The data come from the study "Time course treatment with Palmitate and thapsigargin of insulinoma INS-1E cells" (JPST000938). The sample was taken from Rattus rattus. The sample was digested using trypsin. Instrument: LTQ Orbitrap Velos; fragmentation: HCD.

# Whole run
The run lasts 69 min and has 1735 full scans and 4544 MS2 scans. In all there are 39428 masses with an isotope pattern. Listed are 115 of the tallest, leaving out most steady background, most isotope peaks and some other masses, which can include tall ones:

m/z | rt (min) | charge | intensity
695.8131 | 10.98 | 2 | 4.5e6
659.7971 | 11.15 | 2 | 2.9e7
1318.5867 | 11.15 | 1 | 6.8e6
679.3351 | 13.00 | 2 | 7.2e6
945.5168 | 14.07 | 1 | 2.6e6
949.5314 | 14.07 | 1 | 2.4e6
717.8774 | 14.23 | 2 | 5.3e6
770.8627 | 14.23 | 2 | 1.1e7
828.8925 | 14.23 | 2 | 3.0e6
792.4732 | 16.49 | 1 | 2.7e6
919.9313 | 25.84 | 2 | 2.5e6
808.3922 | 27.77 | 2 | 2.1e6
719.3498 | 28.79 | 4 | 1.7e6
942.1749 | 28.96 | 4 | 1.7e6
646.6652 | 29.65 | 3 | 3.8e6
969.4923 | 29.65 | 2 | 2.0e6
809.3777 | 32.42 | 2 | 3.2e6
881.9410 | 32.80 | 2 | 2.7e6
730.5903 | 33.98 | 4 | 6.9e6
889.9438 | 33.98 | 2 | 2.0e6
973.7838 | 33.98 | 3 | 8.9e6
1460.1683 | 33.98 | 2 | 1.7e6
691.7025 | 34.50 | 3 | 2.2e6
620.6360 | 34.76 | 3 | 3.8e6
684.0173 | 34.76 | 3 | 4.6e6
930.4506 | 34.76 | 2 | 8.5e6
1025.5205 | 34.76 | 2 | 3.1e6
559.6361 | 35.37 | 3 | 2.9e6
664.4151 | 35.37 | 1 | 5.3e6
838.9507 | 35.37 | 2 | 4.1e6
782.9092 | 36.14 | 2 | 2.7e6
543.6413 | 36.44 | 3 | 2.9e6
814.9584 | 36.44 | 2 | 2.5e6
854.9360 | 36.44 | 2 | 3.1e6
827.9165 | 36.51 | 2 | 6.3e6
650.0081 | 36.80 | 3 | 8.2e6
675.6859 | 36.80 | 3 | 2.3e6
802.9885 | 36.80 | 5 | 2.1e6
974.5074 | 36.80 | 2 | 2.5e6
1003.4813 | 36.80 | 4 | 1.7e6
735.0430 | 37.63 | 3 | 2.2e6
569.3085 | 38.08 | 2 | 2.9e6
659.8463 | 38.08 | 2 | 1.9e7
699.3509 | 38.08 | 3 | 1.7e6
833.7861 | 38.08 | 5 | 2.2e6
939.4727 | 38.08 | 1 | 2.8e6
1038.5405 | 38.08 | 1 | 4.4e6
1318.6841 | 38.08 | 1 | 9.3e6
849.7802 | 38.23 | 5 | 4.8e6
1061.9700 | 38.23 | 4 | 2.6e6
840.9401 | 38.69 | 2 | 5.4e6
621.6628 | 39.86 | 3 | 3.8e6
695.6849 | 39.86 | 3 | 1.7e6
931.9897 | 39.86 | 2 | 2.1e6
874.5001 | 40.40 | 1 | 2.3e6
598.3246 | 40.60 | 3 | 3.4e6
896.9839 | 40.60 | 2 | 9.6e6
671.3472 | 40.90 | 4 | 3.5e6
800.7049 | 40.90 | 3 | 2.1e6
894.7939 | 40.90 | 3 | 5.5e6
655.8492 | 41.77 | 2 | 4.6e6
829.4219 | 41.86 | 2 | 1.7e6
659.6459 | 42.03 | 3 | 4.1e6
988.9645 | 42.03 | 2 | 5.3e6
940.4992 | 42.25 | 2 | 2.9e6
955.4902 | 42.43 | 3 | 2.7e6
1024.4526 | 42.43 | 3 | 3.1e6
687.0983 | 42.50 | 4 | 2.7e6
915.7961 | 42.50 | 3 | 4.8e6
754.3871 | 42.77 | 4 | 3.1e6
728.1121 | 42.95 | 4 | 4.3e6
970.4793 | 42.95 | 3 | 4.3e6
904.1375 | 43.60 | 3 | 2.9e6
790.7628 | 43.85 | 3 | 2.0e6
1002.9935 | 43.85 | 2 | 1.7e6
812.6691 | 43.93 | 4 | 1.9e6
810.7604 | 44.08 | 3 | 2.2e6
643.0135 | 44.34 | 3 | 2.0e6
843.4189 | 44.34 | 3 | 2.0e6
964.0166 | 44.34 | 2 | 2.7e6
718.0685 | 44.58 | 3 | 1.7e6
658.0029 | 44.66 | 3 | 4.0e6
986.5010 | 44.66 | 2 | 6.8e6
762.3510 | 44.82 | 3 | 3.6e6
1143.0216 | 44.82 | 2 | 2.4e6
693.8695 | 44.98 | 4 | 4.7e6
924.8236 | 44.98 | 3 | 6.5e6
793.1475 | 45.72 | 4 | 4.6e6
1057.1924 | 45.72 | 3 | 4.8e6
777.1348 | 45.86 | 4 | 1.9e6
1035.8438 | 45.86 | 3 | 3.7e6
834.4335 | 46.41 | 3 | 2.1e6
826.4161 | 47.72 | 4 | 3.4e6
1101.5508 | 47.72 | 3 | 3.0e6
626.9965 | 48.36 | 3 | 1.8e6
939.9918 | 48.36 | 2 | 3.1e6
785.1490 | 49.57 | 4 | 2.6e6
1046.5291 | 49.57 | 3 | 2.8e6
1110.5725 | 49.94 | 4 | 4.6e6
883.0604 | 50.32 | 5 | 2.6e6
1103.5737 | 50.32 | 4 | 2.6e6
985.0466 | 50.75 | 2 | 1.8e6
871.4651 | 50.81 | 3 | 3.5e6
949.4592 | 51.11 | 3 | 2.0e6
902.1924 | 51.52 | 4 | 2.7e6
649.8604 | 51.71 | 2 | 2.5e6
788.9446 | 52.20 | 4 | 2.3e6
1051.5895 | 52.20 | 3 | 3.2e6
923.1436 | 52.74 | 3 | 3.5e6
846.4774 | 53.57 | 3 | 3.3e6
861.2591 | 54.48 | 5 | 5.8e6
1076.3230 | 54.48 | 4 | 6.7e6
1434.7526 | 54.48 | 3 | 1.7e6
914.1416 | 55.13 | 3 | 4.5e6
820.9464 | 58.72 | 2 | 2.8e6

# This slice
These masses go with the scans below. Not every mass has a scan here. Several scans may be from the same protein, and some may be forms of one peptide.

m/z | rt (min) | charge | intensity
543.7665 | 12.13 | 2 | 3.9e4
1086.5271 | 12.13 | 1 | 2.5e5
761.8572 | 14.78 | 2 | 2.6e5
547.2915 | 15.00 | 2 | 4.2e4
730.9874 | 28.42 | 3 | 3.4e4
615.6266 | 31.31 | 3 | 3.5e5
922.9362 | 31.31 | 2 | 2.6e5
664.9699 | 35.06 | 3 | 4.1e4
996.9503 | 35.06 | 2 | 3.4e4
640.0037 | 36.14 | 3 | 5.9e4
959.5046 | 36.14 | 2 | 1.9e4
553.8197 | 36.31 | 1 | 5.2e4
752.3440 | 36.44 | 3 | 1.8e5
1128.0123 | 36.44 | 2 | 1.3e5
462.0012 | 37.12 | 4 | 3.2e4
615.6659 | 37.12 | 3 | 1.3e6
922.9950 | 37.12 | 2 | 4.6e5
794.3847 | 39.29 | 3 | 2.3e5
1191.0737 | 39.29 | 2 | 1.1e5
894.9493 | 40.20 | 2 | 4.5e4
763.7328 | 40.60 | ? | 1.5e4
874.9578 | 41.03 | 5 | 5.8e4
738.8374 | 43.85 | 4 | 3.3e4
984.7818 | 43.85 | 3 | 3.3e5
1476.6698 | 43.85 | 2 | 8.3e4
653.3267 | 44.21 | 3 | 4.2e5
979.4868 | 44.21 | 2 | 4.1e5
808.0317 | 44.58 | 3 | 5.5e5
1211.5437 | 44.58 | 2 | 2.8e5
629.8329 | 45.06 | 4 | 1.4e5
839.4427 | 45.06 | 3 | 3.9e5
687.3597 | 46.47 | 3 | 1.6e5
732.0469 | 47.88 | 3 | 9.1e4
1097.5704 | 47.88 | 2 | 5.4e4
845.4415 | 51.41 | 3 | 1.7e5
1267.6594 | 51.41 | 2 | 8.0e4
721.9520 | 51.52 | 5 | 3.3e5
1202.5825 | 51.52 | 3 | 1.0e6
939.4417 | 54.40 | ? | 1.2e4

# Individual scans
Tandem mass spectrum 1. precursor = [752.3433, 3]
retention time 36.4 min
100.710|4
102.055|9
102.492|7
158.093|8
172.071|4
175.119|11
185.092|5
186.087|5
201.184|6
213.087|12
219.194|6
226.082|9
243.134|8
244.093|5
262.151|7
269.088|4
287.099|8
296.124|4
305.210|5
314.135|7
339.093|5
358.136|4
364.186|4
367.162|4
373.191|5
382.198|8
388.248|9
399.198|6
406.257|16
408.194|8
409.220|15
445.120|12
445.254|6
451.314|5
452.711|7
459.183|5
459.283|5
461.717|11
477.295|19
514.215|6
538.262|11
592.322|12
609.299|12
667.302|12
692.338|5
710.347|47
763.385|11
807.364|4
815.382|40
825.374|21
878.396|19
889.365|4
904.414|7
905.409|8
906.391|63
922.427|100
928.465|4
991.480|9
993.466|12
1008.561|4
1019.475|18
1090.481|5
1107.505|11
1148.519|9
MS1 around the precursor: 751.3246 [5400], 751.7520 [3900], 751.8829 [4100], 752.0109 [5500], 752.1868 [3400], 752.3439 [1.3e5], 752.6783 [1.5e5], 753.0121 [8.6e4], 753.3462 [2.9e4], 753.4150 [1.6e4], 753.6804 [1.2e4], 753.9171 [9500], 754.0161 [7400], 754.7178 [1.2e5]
Peptide call: (itraq8)-TADD(-h2o)GC(cam)LENAPDTAEFSR
How sure: high
Assigned peaks:
175.119: y1
262.151: y2
409.220: y3
538.262: y4
609.299: y5
710.347: y6
825.374: y7
922.427: y8
461.717: y8(2+)
993.466: y9
1107.505: y10
406.257: b1
477.295: b2
592.322: b3
906.391: b6
1019.475: b7
1148.519: b8
158.093: y1-17
692.338: y6-18
807.364: y7-18
904.414: y8-18
905.409: y8-17
452.711: y8-18(2+)
1090.481: y10-17
459.283: b2-18
878.396: a6
991.480: a7
185.092: internal PD-28
186.087: internal NA
213.087: internal PD
226.082: internal EN-18
243.134: internal LE
244.093: internal EN
296.124: internal PDT-18
314.135: internal PDT
514.215: internal PDTAE
102.055: imm E
305.210: whole tag

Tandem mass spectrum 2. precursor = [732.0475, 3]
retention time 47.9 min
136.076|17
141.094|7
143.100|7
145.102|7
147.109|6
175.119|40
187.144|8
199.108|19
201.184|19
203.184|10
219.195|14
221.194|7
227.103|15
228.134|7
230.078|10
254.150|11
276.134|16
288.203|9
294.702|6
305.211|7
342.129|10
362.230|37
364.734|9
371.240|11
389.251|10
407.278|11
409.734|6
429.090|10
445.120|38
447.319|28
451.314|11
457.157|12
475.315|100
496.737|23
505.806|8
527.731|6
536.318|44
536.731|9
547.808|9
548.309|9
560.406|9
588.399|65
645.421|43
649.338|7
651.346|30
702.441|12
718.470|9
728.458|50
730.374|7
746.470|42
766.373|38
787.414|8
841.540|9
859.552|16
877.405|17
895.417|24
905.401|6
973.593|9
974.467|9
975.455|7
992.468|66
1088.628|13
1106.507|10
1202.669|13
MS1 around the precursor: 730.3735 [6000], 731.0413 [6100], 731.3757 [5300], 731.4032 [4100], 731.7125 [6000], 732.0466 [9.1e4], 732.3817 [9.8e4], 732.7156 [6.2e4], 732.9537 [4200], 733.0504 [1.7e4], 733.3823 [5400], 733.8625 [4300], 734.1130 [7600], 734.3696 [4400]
Peptide call: (itraq8)-GLLGTLNDNPEDDFTLR
How sure: very high
Assigned peaks:
175.119: y1
288.203: y2
389.251: y3
536.318: y4
651.346: y5
766.373: y6
895.417: y7
992.468: y8
496.737: y8(2+)
1106.507: y9
362.230: b1
475.315: b2
588.399: b3
645.421: b4
746.470: b5
859.552: b6
973.593: b7
1088.628: b8
1202.669: b9
371.240: y3-18
877.405: y7-18
974.467: y8-18
728.458: b5-18
841.540: b6-18
447.319: a2
560.406: a3
718.470: a5
199.108: internal PE-28
227.103: internal PE
228.134: internal LN
230.078: internal ND
342.129: internal PED
457.157: internal PEDD
305.211: whole tag
975.455: y8-18 M+1

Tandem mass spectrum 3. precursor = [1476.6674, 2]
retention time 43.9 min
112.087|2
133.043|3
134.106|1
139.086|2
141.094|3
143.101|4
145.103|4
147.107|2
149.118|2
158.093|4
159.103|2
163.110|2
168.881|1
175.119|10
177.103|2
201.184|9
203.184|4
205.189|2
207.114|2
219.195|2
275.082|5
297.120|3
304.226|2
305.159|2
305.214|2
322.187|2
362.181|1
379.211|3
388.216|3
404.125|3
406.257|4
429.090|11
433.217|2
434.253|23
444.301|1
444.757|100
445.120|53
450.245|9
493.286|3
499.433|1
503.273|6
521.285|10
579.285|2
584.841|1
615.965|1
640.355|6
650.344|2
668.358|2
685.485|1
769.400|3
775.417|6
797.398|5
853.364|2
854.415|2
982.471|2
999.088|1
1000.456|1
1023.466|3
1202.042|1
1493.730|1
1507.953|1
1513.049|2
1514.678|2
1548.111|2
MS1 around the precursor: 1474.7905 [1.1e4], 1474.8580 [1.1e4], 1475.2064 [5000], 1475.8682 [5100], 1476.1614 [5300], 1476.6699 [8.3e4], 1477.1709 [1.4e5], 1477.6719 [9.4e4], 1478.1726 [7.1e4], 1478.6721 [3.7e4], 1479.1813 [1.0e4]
Peptide call: (itraq8)-ESFEGQM(ox)TEDNIEVGIC(cam)NEAGFR
How sure: very high
Assigned peaks:
175.119: y1
322.187: y2
379.211: y3
450.245: y4
579.285: y5
853.364: y7
1023.466: y9
434.253: b1
521.285: b2
668.358: b3
797.398: b4
854.415: b5
982.471: b6
158.093: y1-17
305.159: y2-17
362.181: y3-17
433.217: y4-17
503.273: b2-18
650.344: b3-18
406.257: a1
493.286: a2
640.355: a3
769.400: a4
404.125: internal C(cam)NE
112.087: imm R-17
133.043: imm C(cam)
305.214: whole tag

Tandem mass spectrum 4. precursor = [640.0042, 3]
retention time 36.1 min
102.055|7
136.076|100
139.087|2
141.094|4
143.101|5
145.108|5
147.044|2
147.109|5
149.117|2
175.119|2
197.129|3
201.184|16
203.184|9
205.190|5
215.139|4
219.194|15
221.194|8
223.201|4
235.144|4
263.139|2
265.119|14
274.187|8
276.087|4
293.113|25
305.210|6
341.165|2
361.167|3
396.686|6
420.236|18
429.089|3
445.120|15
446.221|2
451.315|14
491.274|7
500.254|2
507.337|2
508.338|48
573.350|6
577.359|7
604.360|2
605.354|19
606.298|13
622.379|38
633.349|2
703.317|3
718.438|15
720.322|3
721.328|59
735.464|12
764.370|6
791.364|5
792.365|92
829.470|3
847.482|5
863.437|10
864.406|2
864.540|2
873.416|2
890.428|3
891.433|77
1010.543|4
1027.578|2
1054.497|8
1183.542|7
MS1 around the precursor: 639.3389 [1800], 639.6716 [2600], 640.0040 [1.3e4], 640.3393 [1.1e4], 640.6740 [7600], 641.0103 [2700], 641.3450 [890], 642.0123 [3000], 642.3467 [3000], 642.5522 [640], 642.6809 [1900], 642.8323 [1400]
Peptide call: (itraq8)-DADDAVYELNGK(itraq8)
How sure: very high
Assigned peaks:
451.315: y1
508.338: y2
622.379: y3
735.464: y4
1027.578: y6
500.254: y11(3+)
420.236: b1
491.274: b2
606.298: b3
721.328: b4
792.365: b5
891.433: b6
1054.497: b7
1183.542: b8
605.354: y3-17
718.438: y4-17
847.482: y5-17
1010.543: y6-17
703.317: b4-18
873.416: b6-18
764.370: a5
863.437: a6
235.144: internal VY-28
263.139: internal VY
265.119: internal YE-28
293.113: internal YE
102.055: imm E
136.076: imm Y
305.210: whole tag

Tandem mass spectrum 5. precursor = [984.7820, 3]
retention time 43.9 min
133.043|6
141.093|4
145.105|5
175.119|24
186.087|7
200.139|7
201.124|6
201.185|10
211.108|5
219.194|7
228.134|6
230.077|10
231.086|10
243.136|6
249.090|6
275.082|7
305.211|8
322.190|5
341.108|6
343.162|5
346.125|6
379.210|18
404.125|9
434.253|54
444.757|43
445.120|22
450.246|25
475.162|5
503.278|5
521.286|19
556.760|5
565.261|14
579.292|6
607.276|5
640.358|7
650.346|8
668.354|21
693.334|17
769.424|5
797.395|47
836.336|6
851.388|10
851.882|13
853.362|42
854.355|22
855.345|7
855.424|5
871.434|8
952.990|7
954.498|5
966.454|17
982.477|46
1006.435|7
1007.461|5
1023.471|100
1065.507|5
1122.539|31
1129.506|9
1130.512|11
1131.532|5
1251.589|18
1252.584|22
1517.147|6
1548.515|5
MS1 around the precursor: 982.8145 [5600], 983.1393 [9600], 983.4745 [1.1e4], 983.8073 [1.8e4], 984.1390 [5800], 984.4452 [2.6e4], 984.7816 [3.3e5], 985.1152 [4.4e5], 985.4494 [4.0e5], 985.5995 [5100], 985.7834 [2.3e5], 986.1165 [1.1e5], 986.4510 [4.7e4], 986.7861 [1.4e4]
The same neutral mass as scan 3, at another charge and at about the same time. Shared peaks include scan 3's b6, y1, y2, y3, y4, y5, y7 and y9.
Peptide call: (itraq8)-ESFEGQM(ox)TEDNIEVGIC(cam)NEAGFR
How sure: very high
Assigned peaks:
175.119: y1
322.190: y2
379.210: y3
450.246: y4
579.292: y5
693.334: y6
853.362: y7
966.454: y8
1023.471: y9
1122.539: y10
1251.589: y11
434.253: b1
521.286: b2
668.354: b3
797.395: b4
982.477: b6
1129.506: b7
836.336: y7-17
1006.435: y9-17
503.278: b2-18
650.346: b3-18
1065.507: b7-64
640.358: a3
186.087: internal GQ
200.139: internal NI-28
228.134: internal NI
230.077: internal DN
243.136: internal IE
249.090: internal M(ox)T
275.082: internal C(cam)N
343.162: internal DNI
346.125: internal TED
404.125: internal C(cam)NE
475.162: internal C(cam)NEA
133.043: imm C(cam)
305.211: whole tag
854.355: y7 M+1
855.345: y7 M+2
1130.512: b7 M+1
1131.532: b7 M+2
1252.584: y11 M+1

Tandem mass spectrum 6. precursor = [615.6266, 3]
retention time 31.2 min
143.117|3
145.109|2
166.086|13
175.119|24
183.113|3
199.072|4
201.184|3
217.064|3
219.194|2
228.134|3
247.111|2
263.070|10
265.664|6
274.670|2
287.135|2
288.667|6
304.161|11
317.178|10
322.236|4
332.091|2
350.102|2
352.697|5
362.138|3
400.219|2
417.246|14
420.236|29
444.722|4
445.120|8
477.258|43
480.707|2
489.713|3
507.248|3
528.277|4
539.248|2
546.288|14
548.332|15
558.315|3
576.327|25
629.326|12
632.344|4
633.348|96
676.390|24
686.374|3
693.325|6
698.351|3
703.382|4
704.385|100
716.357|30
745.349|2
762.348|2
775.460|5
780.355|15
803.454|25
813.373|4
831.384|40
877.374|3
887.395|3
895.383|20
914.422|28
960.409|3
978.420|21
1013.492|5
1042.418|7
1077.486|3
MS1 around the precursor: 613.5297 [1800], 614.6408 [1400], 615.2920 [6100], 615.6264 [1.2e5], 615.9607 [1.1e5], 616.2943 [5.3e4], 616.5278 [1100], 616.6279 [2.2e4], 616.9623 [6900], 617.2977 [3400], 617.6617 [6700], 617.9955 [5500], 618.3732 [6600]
Peptide call: (itraq8)-DGVGAVM(ox)DSM(ox)ELER
How sure: very high
Assigned peaks:
175.119: y1
304.161: y2
417.246: y3
546.288: y4
693.325: y5
780.355: y6
895.383: y7
1042.418: y8
420.236: b1
477.258: b2
576.327: b3
633.348: b4
704.385: b5
803.454: b6
287.135: y2-17
400.219: y3-17
528.277: y4-18
629.326: y5-64
716.357: y6-64
762.348: y6-18
831.384: y7-64
877.374: y7-18
978.420: y8-64
1077.486: y9-64
558.315: b3-18
686.374: b5-18
548.332: a3
676.390: a5
775.460: a6
228.134: internal VGA
247.111: internal VM(ox)
263.070: internal M(ox)D
332.091: internal M(ox)DS-18
350.102: internal M(ox)DS
362.138: internal VM(ox)D

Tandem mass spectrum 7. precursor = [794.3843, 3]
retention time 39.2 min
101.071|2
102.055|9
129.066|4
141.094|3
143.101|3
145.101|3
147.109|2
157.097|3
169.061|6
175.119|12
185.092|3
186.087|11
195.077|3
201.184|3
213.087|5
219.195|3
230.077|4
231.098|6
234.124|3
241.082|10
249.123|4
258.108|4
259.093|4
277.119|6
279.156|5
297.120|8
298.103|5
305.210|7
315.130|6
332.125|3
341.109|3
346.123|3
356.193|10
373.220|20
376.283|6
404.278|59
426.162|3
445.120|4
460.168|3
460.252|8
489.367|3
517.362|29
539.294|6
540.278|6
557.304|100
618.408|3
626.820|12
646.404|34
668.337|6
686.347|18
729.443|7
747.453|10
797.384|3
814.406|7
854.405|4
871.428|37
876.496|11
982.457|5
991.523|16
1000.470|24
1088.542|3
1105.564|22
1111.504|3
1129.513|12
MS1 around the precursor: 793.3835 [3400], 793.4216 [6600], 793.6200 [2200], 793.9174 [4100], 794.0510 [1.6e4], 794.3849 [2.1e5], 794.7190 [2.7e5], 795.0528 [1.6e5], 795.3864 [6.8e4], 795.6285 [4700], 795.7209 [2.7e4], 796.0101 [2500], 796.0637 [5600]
Peptide call: (itraq8)-VLETEN(deam)NFEEGQEPSPTR
How sure: high
Assigned peaks:
175.119: y1
373.220: y3
460.252: y4
557.304: y5
279.156: y5(2+)
686.347: y6
814.406: y7
871.428: y8
1000.470: y9
1129.513: y10
404.278: b1
517.362: b2
646.404: b3
747.453: b4
876.496: b5
991.523: b6
1105.564: b7
356.193: y3-17
539.294: y5-18
540.278: y5-17
668.337: y6-18
797.384: y7-17
854.405: y8-17
982.457: y9-18
1111.504: y10-18
729.443: b4-18
1088.542: b7-17
376.283: a1
489.367: a2
618.408: a3
157.097: internal PS-28
185.092: internal PS
186.087: internal GQ
213.087: internal ET-18
230.077: internal N(deam)N
231.098: internal ET
241.082: internal EE-18
249.123: internal FE-28
258.108: internal QE
259.093: internal EE
277.119: internal FE
297.120: internal EGQ-18
315.130: internal EGQ
346.123: internal TEN(deam)
460.168: internal TEN(deam)N
101.071: imm Q
102.055: imm E
305.210: whole tag

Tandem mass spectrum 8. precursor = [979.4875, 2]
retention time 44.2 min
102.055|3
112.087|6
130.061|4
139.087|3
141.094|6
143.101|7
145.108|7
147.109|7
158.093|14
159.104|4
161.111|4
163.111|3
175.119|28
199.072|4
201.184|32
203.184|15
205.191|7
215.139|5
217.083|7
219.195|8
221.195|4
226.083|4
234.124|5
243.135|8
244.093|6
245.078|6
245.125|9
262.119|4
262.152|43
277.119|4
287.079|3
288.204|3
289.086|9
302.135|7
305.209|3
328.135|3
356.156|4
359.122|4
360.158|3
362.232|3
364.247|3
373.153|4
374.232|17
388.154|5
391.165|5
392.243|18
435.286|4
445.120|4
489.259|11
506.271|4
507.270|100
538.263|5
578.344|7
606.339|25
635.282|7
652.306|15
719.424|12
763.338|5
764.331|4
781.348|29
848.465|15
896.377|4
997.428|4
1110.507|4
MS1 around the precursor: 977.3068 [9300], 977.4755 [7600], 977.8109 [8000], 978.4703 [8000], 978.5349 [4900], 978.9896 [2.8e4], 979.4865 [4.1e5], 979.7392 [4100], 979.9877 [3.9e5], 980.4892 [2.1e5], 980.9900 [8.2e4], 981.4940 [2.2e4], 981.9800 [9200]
Peptide call: (itraq8)-SDVLELTDENFESR
How sure: very high
Assigned peaks:
175.119: y1
262.152: y2
538.263: y4
652.306: y5
781.348: y6
896.377: y7
997.428: y8
1110.507: y9
392.243: b1
507.270: b2
606.339: b3
719.424: b4
848.465: b5
158.093: y1-17
245.125: y2-17
635.282: y5-17
763.338: y6-18
489.259: b2-18
364.247: a1
578.344: a3
199.072: internal TD-18
215.139: internal LT
217.083: internal TD
226.083: internal EN-18
234.124: internal NF-28
243.135: internal LE
244.093: internal EN
245.078: internal DE
262.119: internal NF
277.119: internal FE
359.122: internal DEN
373.153: internal ENF-18
391.165: internal ENF
102.055: imm E
112.087: imm R-17
305.209: whole tag
764.331: y6-18 M+1

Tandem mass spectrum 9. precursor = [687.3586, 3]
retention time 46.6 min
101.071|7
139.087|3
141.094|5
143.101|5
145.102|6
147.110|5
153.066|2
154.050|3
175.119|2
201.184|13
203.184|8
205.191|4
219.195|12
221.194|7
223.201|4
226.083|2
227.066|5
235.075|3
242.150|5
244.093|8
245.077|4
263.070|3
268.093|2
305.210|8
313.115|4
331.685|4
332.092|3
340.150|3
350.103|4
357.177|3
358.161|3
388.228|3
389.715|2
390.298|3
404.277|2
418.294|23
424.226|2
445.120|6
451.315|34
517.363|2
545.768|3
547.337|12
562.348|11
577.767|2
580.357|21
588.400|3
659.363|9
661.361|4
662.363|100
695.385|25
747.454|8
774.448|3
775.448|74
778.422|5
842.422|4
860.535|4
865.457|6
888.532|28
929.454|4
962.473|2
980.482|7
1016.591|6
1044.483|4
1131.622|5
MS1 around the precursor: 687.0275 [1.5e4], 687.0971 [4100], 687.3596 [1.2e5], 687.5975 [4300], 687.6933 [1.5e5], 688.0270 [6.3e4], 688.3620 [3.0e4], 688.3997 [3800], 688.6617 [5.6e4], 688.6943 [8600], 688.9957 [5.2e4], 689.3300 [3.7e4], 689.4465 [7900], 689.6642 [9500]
Peptide call: (itraq8)-LEDLLQDSM(ox)DEK(itraq8)
How sure: very high
Assigned peaks:
451.315: y1
580.357: y2
695.385: y3
842.422: y4
929.454: y5
1044.483: y6
418.294: b1
547.337: b2
662.363: b3
775.448: b4
888.532: b5
1016.591: b6
1131.622: b7
562.348: y2-18
778.422: y4-64
865.457: y5-64
980.482: y6-64
577.767: y7-18(2+)
390.298: a1
747.454: a4
860.535: a5
227.066: internal ED-18
235.075: internal SM(ox)
242.150: internal LQ
244.093: internal QD
245.077: internal ED
263.070: internal M(ox)D
332.092: internal DSM(ox)-18
340.150: internal EDL-18
350.103: internal DSM(ox)
357.177: internal LQD
358.161: internal EDL
101.071: imm Q
305.210: whole tag

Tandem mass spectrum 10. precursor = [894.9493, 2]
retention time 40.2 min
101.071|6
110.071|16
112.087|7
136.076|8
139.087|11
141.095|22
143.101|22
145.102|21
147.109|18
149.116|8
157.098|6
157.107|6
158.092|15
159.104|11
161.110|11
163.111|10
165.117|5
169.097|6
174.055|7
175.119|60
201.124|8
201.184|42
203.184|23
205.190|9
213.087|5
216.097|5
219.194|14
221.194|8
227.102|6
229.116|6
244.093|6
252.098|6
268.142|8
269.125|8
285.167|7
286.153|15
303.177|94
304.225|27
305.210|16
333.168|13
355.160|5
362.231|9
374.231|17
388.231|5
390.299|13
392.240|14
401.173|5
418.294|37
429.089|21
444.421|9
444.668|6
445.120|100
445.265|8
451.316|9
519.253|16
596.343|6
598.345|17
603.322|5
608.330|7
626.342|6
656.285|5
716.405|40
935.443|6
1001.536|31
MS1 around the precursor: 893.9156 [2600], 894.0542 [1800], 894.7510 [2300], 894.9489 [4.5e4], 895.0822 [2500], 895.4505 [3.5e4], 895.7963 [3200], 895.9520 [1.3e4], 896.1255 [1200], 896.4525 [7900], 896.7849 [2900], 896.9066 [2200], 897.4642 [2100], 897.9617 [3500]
Peptide call: (itraq8)-SFSLDSTLDTDQR
How sure: very high
Assigned peaks:
175.119: y1
303.177: y2
519.253: y4
935.443: y8
626.342: b3
157.107: y1-18
158.092: y1-17
285.167: y2-18
286.153: y2-17
401.173: y3-17
608.330: b3-18
598.345: a3
101.071: imm Q
112.087: imm R-17
305.210: whole tag

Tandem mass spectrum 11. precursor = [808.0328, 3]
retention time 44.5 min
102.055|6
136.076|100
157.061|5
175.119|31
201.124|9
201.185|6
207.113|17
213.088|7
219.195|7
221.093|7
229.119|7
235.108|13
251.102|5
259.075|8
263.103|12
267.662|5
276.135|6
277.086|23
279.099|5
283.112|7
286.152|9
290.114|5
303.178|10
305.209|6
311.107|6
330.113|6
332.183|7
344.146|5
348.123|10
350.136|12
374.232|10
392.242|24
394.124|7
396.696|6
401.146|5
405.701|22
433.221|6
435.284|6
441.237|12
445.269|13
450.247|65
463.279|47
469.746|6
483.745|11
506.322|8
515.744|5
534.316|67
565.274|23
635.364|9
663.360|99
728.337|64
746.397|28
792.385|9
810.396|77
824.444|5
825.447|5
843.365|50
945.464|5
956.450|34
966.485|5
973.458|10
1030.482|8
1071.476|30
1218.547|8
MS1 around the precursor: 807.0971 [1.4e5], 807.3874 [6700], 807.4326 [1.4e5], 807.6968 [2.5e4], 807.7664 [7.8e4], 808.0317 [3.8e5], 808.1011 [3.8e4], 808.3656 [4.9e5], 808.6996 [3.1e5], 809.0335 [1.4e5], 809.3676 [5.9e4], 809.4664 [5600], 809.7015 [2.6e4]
Peptide call: (itraq8)-SAAEM(ox)YGSSFDLDYDFQR
How sure: very high
Assigned peaks:
175.119: y1
303.178: y2
450.247: y3
565.274: y4
728.337: y5
843.365: y6
956.450: y7
1071.476: y8
1218.547: y9
392.242: b1
463.279: b2
534.316: b3
663.360: b4
810.396: b5
973.458: b6
1030.482: b7
286.152: y2-17
433.221: y3-17
445.269: b2-18
746.397: b5-64
792.385: b5-18
966.485: b7-64
435.284: a2
506.322: a3
635.364: a4
945.464: a6
201.124: internal DL-28
207.113: internal SF-28
221.093: internal YG
229.119: internal DL
235.108: internal SF
251.102: internal DY-28
259.075: internal EM(ox)-18
263.103: internal FD
276.135: internal FQ
277.086: internal EM(ox)
279.099: internal DY
283.112: internal M(ox)Y-28
311.107: internal M(ox)Y
330.113: internal AEM(ox)-18
344.146: internal DLD
348.123: internal AEM(ox)
350.136: internal SFD
394.124: internal DYD
102.055: imm E
136.076: imm Y
305.209: whole tag

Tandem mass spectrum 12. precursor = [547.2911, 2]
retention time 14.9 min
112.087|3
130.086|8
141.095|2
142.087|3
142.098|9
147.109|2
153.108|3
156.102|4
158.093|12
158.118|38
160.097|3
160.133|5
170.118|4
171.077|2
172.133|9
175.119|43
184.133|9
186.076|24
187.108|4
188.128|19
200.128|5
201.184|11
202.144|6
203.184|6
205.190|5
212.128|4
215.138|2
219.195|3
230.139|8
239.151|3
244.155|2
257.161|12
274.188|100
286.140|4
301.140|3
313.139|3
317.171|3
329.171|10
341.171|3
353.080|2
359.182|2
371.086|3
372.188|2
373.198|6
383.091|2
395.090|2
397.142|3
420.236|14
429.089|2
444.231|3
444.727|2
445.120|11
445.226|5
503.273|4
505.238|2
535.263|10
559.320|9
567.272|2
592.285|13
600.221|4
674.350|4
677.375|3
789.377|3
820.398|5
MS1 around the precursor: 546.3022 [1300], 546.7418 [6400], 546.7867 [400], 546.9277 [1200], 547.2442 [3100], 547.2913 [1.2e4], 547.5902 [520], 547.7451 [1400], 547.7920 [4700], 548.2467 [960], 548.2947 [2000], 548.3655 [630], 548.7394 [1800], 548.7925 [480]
Peptide call: (itraq8)-DDGLDVR
How sure: low
Close rivals: (itraq8)-DDGIDVR (very low)
Assigned peaks, assuming the first:
175.119: y1
274.188: y2
559.320: y5
674.350: y6
420.236: b1
535.263: b2
592.285: b3
820.398: b5
158.093: y1-17
257.161: y2-17
372.188: y3-17
329.171: y6-17(2+)
286.140: internal DGL
112.087: imm R-17

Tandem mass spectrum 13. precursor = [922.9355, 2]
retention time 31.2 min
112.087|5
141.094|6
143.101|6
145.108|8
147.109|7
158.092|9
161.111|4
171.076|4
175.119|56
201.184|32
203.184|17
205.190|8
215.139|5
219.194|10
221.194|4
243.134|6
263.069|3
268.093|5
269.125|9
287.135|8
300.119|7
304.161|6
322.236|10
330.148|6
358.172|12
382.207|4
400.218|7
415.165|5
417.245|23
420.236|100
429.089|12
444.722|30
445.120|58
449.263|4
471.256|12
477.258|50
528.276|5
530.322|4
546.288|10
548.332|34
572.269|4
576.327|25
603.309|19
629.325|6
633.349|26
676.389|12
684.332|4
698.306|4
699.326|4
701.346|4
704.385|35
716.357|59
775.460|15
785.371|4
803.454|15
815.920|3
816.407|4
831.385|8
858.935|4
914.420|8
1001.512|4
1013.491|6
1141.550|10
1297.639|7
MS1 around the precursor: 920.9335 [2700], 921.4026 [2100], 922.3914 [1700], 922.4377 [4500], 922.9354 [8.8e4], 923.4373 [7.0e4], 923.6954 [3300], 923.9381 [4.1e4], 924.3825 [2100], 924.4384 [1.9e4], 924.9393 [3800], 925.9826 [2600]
The same neutral mass as scan 6, in a different charge state and at about the same time. Recurring here: that scan's b3, b4, b5, b6, y1, y2, y3 and y4.
Peptide call: (itraq8)-DGVGAVM(ox)DSM(ox)ELER
How sure: very high
Assigned peaks:
175.119: y1
304.161: y2
417.245: y3
546.288: y4
420.236: b1
477.258: b2
576.327: b3
633.349: b4
704.385: b5
803.454: b6
158.092: y1-17
287.135: y2-17
400.218: y3-17
528.276: y4-18
629.325: y5-64
716.357: y6-64
831.385: y7-64
1001.512: b8-64
449.263: a2
548.332: a3
676.389: a5
775.460: a6
914.420: p-17(2+)
215.139: internal EL-28
243.134: internal EL
263.069: internal M(ox)D
112.087: imm R-17

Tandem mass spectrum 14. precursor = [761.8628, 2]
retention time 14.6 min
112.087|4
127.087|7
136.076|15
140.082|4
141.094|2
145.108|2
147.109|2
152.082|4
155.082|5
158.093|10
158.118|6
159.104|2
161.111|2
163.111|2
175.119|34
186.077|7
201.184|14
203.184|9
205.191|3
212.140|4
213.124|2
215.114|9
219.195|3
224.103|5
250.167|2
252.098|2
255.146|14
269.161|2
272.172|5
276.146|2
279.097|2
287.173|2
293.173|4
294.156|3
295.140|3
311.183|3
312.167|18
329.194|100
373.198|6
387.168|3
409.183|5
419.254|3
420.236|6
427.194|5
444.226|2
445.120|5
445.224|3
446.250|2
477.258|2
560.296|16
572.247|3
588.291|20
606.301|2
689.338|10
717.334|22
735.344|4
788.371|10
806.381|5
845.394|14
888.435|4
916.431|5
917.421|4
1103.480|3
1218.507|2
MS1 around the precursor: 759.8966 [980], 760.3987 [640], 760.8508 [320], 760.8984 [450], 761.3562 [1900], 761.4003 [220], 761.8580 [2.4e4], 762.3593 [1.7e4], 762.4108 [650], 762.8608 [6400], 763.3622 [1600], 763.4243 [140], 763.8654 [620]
Peptide call: (itraq8)-DGE(-h2o)EAGAYDGPR
How sure: low
Close rivals: (itraq8)-DGEE(-h2o)AGAYDGPR (very low)
Assigned peaks, assuming the first:
175.119: y1
272.172: y2
329.194: y3
444.226: y4
735.344: y7
806.381: y8
1103.480: y11
420.236: b1
477.258: b2
588.291: b3
717.334: b4
788.371: b5
845.394: b6
916.431: b7
158.093: y1-17
255.146: y2-17
311.183: y3-18
312.167: y3-17
427.194: y4-17
917.421: y9-18
560.296: a3
689.338: a4
888.435: a7
127.087: internal GP-28
155.082: internal GP
279.097: internal YD
112.087: imm R-17
136.076: imm Y

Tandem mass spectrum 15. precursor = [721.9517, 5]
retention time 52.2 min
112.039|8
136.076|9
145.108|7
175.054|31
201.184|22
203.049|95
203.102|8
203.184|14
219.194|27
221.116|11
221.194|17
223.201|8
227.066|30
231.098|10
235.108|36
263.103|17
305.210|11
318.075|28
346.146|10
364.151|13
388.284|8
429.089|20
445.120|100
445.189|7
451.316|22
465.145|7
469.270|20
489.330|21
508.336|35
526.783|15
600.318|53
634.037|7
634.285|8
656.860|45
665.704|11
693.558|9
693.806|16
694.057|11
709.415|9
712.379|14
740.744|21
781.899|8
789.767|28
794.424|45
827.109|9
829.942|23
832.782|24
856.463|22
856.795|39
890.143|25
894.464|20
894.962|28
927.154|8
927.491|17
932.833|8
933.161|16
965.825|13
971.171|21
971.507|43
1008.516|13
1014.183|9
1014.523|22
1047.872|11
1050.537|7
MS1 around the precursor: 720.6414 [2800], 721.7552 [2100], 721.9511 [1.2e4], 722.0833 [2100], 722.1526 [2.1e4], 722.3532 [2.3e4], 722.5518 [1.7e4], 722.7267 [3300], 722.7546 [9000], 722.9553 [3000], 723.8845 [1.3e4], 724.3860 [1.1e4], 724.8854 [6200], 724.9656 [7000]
Peptide call: (ac)-C(cam)DFTEDQTAEFK(itraq8)EAFQLFDRTGDGK(itraq8)
How sure: very high
Assigned peaks:
451.316: y1
508.336: y2
469.270: y6(2+)
526.783: y7(2+)
600.318: y8(2+)
656.860: y9(2+)
794.424: y11(2+)
829.942: y12(2+)
894.464: y13(2+)
740.744: y14(3+)
789.767: y15(3+)
832.782: y16(3+)
856.463: y17(3+)
890.143: y18(3+)
932.833: y19(3+)
971.171: y20(3+)
1014.183: y21(3+)
1047.872: y22(3+)
203.049: b1
318.075: b2
465.145: b3
712.379: y10-17(2+)
175.054: a1
203.102: internal TE-28
231.098: internal TE
235.108: internal DF-28
263.103: internal DF
364.151: internal DFT
709.415: internal EFK(itraq8)
305.210: whole tag
856.795: y17(3+) M+1
894.962: y13(2+) M+1
933.161: y19(3+) M+1
971.507: y20(3+) M+1
1014.523: y21(3+) M+1

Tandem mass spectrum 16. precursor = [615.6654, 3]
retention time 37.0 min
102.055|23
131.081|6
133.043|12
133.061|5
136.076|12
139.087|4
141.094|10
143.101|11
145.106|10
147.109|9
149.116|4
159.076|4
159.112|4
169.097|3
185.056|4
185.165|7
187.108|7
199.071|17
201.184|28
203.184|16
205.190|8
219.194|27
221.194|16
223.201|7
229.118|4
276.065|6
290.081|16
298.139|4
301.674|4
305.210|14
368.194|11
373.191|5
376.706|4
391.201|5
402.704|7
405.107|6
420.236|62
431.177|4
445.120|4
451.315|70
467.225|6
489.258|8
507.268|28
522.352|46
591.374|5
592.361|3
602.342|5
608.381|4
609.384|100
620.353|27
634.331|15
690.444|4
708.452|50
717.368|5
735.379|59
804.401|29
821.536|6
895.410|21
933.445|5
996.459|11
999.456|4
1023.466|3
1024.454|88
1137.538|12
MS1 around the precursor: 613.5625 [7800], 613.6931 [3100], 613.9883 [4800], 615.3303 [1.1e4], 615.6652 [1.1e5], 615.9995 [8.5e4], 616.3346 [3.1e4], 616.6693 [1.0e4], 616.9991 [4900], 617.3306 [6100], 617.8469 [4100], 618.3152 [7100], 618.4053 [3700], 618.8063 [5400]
Peptide call: (itraq8)-N(deam)SLDC(cam)EIVSAK(itraq8)
How sure: very high
Assigned peaks:
451.315: y1
522.352: y2
609.384: y3
708.452: y4
821.536: y5
420.236: b1
507.268: b2
620.353: b3
735.379: b4
895.410: b5
1024.454: b6
1137.538: b7
591.374: y3-18
690.444: y4-18
489.258: b2-18
602.342: b3-18
717.368: b4-18
592.361: a3
996.459: a6
131.081: internal SA-28
159.076: internal SA
159.112: internal VS-28
169.097: internal VS-18
187.108: internal VS
229.118: internal LD
276.065: internal DC(cam)
290.081: internal C(cam)E
405.107: internal DC(cam)E
102.055: imm E
133.043: imm C(cam)
305.210: whole tag

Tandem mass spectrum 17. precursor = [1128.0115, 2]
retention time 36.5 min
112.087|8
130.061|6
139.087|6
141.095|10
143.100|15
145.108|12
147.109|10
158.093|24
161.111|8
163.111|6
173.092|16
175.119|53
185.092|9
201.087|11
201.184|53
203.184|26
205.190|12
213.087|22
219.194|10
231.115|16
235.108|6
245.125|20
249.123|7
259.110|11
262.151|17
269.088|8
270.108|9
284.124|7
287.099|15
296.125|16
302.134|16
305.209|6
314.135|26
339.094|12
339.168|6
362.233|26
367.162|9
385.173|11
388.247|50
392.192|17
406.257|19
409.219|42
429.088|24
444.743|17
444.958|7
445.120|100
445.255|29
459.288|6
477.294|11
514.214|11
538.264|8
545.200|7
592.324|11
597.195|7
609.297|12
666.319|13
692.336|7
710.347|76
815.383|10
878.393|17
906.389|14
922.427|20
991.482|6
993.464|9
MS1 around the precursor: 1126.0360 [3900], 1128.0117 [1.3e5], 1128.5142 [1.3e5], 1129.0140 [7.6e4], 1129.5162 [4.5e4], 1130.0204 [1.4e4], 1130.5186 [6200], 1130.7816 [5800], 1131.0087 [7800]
The same neutral mass as scan 1, at another charge and at about the same time. Shared peaks include scan 1's y1, y2, y3, y4, y5, y6, y8 and y9.
Peptide call: (itraq8)-TADD(-h2o)GC(cam)LENAPDTAEFSR
How sure: moderate
Assigned peaks:
175.119: y1
262.151: y2
409.219: y3
538.264: y4
609.297: y5
710.347: y6
922.427: y8
993.464: y9
406.257: b1
477.294: b2
592.324: b3
906.389: b6
158.093: y1-17
245.125: y2-17
392.192: y3-17
692.336: y6-18
666.319: y12-18(2+)
459.288: b2-18
878.393: a6
284.124: internal APD
296.125: internal PDT-18
302.134: internal TAE
314.135: internal PDT
385.173: internal APDT
514.214: internal PDTAE
112.087: imm R-17
305.209: whole tag

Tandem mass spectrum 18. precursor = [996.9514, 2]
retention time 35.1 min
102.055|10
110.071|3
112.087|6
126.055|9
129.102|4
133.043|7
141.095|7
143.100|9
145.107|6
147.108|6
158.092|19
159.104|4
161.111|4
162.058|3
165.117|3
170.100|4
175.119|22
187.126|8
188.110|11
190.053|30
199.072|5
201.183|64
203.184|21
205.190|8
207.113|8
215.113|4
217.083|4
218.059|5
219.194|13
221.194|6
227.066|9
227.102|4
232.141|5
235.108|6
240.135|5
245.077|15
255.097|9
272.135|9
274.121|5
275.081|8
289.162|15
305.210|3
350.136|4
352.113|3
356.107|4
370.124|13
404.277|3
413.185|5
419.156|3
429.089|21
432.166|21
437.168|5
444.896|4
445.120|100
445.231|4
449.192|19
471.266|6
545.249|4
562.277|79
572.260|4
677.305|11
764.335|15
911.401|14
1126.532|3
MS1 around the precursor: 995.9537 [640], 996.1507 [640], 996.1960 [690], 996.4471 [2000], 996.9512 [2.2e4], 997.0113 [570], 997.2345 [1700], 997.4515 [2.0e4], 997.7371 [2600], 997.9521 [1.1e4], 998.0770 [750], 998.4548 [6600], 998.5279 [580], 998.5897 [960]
Peptide call: (ac)-M(ox)EDEK(itraq8)SFSDIC(cam)GGR
How sure: very high
Assigned peaks:
175.119: y1
232.141: y2
289.162: y3
449.192: y4
562.277: y5
677.305: y6
764.335: y7
911.401: y8
190.053: b1
158.092: y1-17
215.113: y2-17
272.135: y3-17
432.166: y4-17
545.249: y5-17
255.097: b2-64
370.124: b3-64
162.058: a1
275.081: internal C(cam)GG
350.136: internal FSD
437.168: internal SFSD
102.055: imm E
112.087: imm R-17
133.043: imm C(cam)
305.210: whole tag

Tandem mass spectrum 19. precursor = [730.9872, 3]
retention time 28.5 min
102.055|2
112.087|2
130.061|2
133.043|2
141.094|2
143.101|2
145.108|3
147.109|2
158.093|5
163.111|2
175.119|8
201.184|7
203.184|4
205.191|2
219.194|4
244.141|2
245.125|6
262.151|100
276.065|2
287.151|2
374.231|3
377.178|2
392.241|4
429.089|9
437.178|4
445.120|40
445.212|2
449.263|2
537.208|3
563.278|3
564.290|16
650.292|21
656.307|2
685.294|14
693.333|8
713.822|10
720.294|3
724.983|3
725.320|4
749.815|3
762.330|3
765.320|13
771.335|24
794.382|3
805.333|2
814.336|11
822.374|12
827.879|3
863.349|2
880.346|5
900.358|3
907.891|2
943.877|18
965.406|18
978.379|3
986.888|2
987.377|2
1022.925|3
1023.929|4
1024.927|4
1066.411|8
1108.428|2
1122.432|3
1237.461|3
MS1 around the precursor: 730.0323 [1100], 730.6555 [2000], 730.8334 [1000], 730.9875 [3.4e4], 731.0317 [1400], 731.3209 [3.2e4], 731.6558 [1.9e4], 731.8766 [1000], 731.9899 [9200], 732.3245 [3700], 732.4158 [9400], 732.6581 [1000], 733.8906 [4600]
Peptide call: (itraq8)-SGDEEFRGEDDLC(cam)DSR
How sure: very high
Assigned peaks:
175.119: y1
262.151: y2
377.178: y3
537.208: y4
650.292: y5
765.320: y6
880.346: y7
1066.411: y9
685.294: y11(2+)
749.815: y12(2+)
814.336: y13(2+)
900.358: y15(2+)
392.241: b1
449.263: b2
564.290: b3
693.333: b4
822.374: b5
563.278: b7(2+)
656.307: b9(2+)
713.822: b10(2+)
771.335: b11(2+)
827.879: b12(2+)
907.891: b13(2+)
965.406: b14(2+)
158.093: y1-17
244.141: y2-18
245.125: y2-17
805.333: y13-18(2+)
762.330: b11-18(2+)
794.382: a5
724.983: p-18(3+)
725.320: p-17(3+)
276.065: internal C(cam)D
102.055: imm E
112.087: imm R-17
133.043: imm C(cam)

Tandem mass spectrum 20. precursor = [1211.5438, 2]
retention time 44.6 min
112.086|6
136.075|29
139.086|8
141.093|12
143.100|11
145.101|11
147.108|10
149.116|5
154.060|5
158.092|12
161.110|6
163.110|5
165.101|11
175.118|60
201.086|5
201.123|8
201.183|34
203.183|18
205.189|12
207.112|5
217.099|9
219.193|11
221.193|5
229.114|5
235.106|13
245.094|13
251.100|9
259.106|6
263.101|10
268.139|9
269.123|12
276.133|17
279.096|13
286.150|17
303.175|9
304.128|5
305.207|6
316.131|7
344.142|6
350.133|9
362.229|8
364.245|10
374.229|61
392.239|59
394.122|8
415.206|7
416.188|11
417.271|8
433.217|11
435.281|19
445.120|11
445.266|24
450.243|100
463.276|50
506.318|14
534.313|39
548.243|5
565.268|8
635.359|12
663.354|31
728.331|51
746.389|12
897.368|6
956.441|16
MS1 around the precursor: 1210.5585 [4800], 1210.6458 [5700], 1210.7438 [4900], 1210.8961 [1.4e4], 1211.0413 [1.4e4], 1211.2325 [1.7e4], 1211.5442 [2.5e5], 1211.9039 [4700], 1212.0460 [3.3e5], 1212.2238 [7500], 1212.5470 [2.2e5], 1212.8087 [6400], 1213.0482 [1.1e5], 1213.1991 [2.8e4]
Same neutral mass as scan 11, in a different charge state and at about the same time. Recurring here: scan 11's b3, b4, y1, y2, y3, y4, y5 and y7.
Peptide call: (itraq8)-SAAEM(ox)YGSSFDLDYDFQR
How sure: very high
Assigned peaks:
175.118: y1
303.175: y2
450.243: y3
565.268: y4
728.331: y5
956.441: y7
392.239: b1
463.276: b2
534.313: b3
663.354: b4
158.092: y1-17
286.150: y2-17
433.217: y3-17
548.243: y4-17
445.266: b2-18
746.389: b5-64
364.245: a1
435.281: a2
506.318: a3
635.359: a4
201.086: internal AE
201.123: internal DL-28
207.112: internal SF-28
217.099: internal SF-18
229.114: internal DL
235.106: internal SF
251.100: internal DY-28
263.101: internal FD
276.133: internal FQ
279.096: internal DY
344.142: internal DLD
350.133: internal SFD
394.122: internal DYD
112.086: imm R-17
136.075: imm Y
305.207: whole tag

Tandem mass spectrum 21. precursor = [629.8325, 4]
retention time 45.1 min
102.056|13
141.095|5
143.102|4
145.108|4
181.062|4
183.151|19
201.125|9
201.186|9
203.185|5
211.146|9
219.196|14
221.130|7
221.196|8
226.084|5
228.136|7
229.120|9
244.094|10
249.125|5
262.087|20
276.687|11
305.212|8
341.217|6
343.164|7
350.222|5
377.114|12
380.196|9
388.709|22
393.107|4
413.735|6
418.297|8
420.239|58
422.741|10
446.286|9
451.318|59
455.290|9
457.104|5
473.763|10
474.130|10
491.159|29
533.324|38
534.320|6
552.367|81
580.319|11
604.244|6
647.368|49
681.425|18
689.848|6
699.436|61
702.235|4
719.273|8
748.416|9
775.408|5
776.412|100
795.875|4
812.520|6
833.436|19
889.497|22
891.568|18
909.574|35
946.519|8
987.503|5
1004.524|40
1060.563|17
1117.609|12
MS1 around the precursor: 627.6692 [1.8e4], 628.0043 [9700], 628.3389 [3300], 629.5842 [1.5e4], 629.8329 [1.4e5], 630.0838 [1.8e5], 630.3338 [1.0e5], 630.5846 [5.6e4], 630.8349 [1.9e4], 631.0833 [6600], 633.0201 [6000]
Peptide call: (itraq8)-DINEIDINM(ox)NDPLFTK(itraq8)
How sure: very high
Assigned peaks:
451.318: y1
552.367: y2
276.687: y2(2+)
699.436: y3
350.222: y3(2+)
812.520: y4
909.574: y5
455.290: y5(2+)
420.239: b1
533.324: b2
647.368: b3
776.412: b4
889.497: b5
1004.524: b6
1117.609: b7
681.425: y3-18
341.217: y3-18(2+)
891.568: y5-18
446.286: y5-18(2+)
987.503: b6-17
748.416: a4
183.151: internal PL-28
201.125: internal ID-28
211.146: internal PL
221.130: internal FT-28
226.084: internal NE-18
228.136: internal IN
229.120: internal ID
244.094: internal NE
249.125: internal FT
262.087: internal NM(ox)
343.164: internal DIN
377.114: internal M(ox)ND
491.159: internal NM(ox)ND
102.056: imm E
305.212: whole tag
534.320: b2 M+1

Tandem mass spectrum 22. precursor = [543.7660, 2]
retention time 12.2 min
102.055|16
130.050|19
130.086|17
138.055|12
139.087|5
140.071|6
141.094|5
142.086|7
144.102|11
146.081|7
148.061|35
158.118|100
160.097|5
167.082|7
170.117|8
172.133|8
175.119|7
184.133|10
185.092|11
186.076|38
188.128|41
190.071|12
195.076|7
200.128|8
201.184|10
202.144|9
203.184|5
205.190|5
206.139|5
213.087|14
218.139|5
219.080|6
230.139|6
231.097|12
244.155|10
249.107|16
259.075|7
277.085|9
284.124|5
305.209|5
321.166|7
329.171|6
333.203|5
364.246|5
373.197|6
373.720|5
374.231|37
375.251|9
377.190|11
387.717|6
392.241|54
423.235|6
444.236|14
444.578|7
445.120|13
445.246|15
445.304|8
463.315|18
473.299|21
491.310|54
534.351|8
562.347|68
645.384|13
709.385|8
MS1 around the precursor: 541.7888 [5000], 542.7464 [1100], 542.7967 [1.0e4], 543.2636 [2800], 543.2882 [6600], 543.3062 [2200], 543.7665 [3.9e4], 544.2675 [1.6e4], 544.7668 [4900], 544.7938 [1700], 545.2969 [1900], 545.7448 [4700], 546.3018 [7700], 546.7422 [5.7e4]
Peptide call: (itraq8)-SVAM(ox)ETE
How sure: very high
Assigned peaks:
148.061: y1
249.107: y2
392.241: b1
491.310: b2
562.347: b3
709.385: b4
130.050: y1-18
231.097: y2-18
473.299: b2-18
645.384: b4-64
364.246: a1
463.315: a2
534.351: a3
102.055: imm E
305.209: whole tag

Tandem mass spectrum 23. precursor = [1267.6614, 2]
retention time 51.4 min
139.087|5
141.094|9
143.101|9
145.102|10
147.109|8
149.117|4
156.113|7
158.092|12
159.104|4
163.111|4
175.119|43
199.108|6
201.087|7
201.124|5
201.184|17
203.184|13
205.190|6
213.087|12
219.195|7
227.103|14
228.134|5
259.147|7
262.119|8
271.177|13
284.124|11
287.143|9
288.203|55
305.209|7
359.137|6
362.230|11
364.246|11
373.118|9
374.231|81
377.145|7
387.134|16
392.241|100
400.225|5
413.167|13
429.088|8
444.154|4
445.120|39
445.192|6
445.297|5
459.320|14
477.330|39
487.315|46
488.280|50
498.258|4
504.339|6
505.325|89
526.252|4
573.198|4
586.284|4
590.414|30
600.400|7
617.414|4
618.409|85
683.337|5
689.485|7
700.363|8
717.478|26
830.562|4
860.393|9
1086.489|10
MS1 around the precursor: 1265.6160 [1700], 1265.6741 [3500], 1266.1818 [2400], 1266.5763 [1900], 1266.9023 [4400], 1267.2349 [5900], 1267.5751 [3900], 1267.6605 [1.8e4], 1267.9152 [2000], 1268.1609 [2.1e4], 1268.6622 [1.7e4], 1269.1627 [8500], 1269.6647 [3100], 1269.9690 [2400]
Peptide call: (itraq8)-SLLVINFDLEPEC(cam)PDAELR
How sure: very high
Assigned peaks:
175.119: y1
288.203: y2
488.280: y4
700.363: y6
860.393: y7
1086.489: y9
392.241: b1
505.325: b2
618.409: b3
717.478: b4
830.562: b5
158.092: y1-17
271.177: y2-17
400.225: y3-17
586.284: y5-17
683.337: y6-17
487.315: b2-18
600.400: b3-18
364.246: a1
477.330: a2
590.414: a3
689.485: a4
199.108: internal EP-28
201.087: internal AE
213.087: internal PD
227.103: internal EP
228.134: internal IN
262.119: internal NF
284.124: internal PDA
373.118: internal C(cam)PD
377.145: internal NFD
387.134: internal PEC(cam)
413.167: internal PDAE
444.154: internal C(cam)PDA
526.252: internal PDAEL
305.209: whole tag

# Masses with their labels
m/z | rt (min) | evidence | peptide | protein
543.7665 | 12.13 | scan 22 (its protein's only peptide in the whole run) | (itraq8)-SVAM(ox)ETE | Srp9 (rests on one peptide)
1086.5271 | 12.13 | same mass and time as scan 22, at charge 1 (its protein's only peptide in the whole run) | (itraq8)-SVAM(ox)ETE | Srp9 (rests on one peptide)
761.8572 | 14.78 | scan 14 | (itraq8)-DGE(-h2o)EAGAYDGPR (site uncertain) | Pdia3
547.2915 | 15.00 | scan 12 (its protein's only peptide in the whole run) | (itraq8)-DDGLDVR (I or L uncertain) | Cand2 (rests on one peptide)
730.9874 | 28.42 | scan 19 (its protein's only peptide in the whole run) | (itraq8)-SGDEEFRGEDDLC(cam)DSR | Akap8 (rests on one peptide)
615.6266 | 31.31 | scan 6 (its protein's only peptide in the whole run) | (itraq8)-DGVGAVM(ox)DSM(ox)ELER | Gfm1 (rests on one peptide)
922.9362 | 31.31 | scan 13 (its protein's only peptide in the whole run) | (itraq8)-DGVGAVM(ox)DSM(ox)ELER | Gfm1 (rests on one peptide)
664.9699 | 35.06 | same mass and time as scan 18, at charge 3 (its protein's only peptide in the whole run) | (ac)-M(ox)EDEK(itraq8)SFSDIC(cam)GGR | Pigh (rests on one peptide)
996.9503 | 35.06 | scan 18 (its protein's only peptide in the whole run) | (ac)-M(ox)EDEK(itraq8)SFSDIC(cam)GGR | Pigh (rests on one peptide)
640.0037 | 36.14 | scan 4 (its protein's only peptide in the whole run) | (itraq8)-DADDAVYELNGK(itraq8) | Srsf4 (rests on one peptide)
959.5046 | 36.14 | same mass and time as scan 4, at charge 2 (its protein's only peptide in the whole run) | (itraq8)-DADDAVYELNGK(itraq8) | Srsf4 (rests on one peptide)
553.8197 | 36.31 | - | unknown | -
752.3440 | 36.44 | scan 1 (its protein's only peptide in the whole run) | (itraq8)-TADD(-h2o)GC(cam)LENAPDTAEFSR | Scg5 (rests on one peptide)
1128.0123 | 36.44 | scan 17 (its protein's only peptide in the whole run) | (itraq8)-TADD(-h2o)GC(cam)LENAPDTAEFSR (uncertain) | Scg5, if the peptide is right (rests on one peptide)
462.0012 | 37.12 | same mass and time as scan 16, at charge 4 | (itraq8)-N(deam)SLDC(cam)EIVSAK(itraq8) | Cap1
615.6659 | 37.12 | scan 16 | (itraq8)-N(deam)SLDC(cam)EIVSAK(itraq8) | Cap1
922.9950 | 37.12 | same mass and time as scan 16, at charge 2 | (itraq8)-N(deam)SLDC(cam)EIVSAK(itraq8) | Cap1
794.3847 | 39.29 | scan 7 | (itraq8)-VLETEN(deam)NFEEGQEPSPTR | Macf1
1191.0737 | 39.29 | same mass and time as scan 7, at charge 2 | (itraq8)-VLETEN(deam)NFEEGQEPSPTR | Macf1
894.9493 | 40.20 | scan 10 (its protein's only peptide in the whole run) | (itraq8)-SFSLDSTLDTDQR | Zfp655 (rests on one peptide)
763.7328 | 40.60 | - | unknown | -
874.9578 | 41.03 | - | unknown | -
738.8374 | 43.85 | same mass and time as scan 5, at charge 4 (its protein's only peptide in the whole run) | (itraq8)-ESFEGQM(ox)TEDNIEVGIC(cam)NEAGFR | Psma2 (rests on one peptide)
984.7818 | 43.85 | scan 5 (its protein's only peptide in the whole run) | (itraq8)-ESFEGQM(ox)TEDNIEVGIC(cam)NEAGFR | Psma2 (rests on one peptide)
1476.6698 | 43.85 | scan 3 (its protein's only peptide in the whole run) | (itraq8)-ESFEGQM(ox)TEDNIEVGIC(cam)NEAGFR | Psma2 (rests on one peptide)
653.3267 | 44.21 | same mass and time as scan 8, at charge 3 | (itraq8)-SDVLELTDENFESR | Pdia3
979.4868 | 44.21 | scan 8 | (itraq8)-SDVLELTDENFESR | Pdia3
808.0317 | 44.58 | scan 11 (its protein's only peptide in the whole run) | (itraq8)-SAAEM(ox)YGSSFDLDYDFQR | Hnrnpc (rests on one peptide)
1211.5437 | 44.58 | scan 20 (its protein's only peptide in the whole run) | (itraq8)-SAAEM(ox)YGSSFDLDYDFQR | Hnrnpc (rests on one peptide)
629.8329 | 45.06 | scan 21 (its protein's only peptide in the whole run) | (itraq8)-DINEIDINM(ox)NDPLFTK(itraq8) | Pcsk2 (rests on one peptide)
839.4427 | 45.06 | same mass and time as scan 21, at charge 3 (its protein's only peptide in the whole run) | (itraq8)-DINEIDINM(ox)NDPLFTK(itraq8) | Pcsk2 (rests on one peptide)
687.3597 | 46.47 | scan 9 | (itraq8)-LEDLLQDSM(ox)DEK(itraq8) | Macf1
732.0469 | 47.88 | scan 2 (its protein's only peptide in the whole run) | (itraq8)-GLLGTLNDNPEDDFTLR | Susd2 (rests on one peptide)
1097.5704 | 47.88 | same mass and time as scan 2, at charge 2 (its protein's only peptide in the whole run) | (itraq8)-GLLGTLNDNPEDDFTLR | Susd2 (rests on one peptide)
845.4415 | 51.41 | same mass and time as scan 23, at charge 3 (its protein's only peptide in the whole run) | (itraq8)-SLLVINFDLEPEC(cam)PDAELR | Sphkap (rests on one peptide)
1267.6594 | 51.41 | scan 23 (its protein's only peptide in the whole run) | (itraq8)-SLLVINFDLEPEC(cam)PDAELR | Sphkap (rests on one peptide)
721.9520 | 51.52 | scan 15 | (ac)-C(cam)DFTEDQTAEFK(itraq8)EAFQLFDRTGDGK(itraq8) | Myl6
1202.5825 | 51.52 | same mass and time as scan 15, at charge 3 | (ac)-C(cam)DFTEDQTAEFK(itraq8)EAFQLFDRTGDGK(itraq8) | Myl6
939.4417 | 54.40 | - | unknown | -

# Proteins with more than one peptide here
- Scans 7 and 9: 2 peptides of Microtubule-actin cross-linking factor 1 (Macf1, D3ZHV2, Rattus norvegicus). These scans cover residues 824-835 and 1882-1899 of its 5430 residues.
- Scans 8 and 14: 2 peptides of Protein disulfide-isomerase A3 (Pdia3, P11598, Rattus norvegicus). These scans cover residues 25-38 and 108-119 of its 505 residues.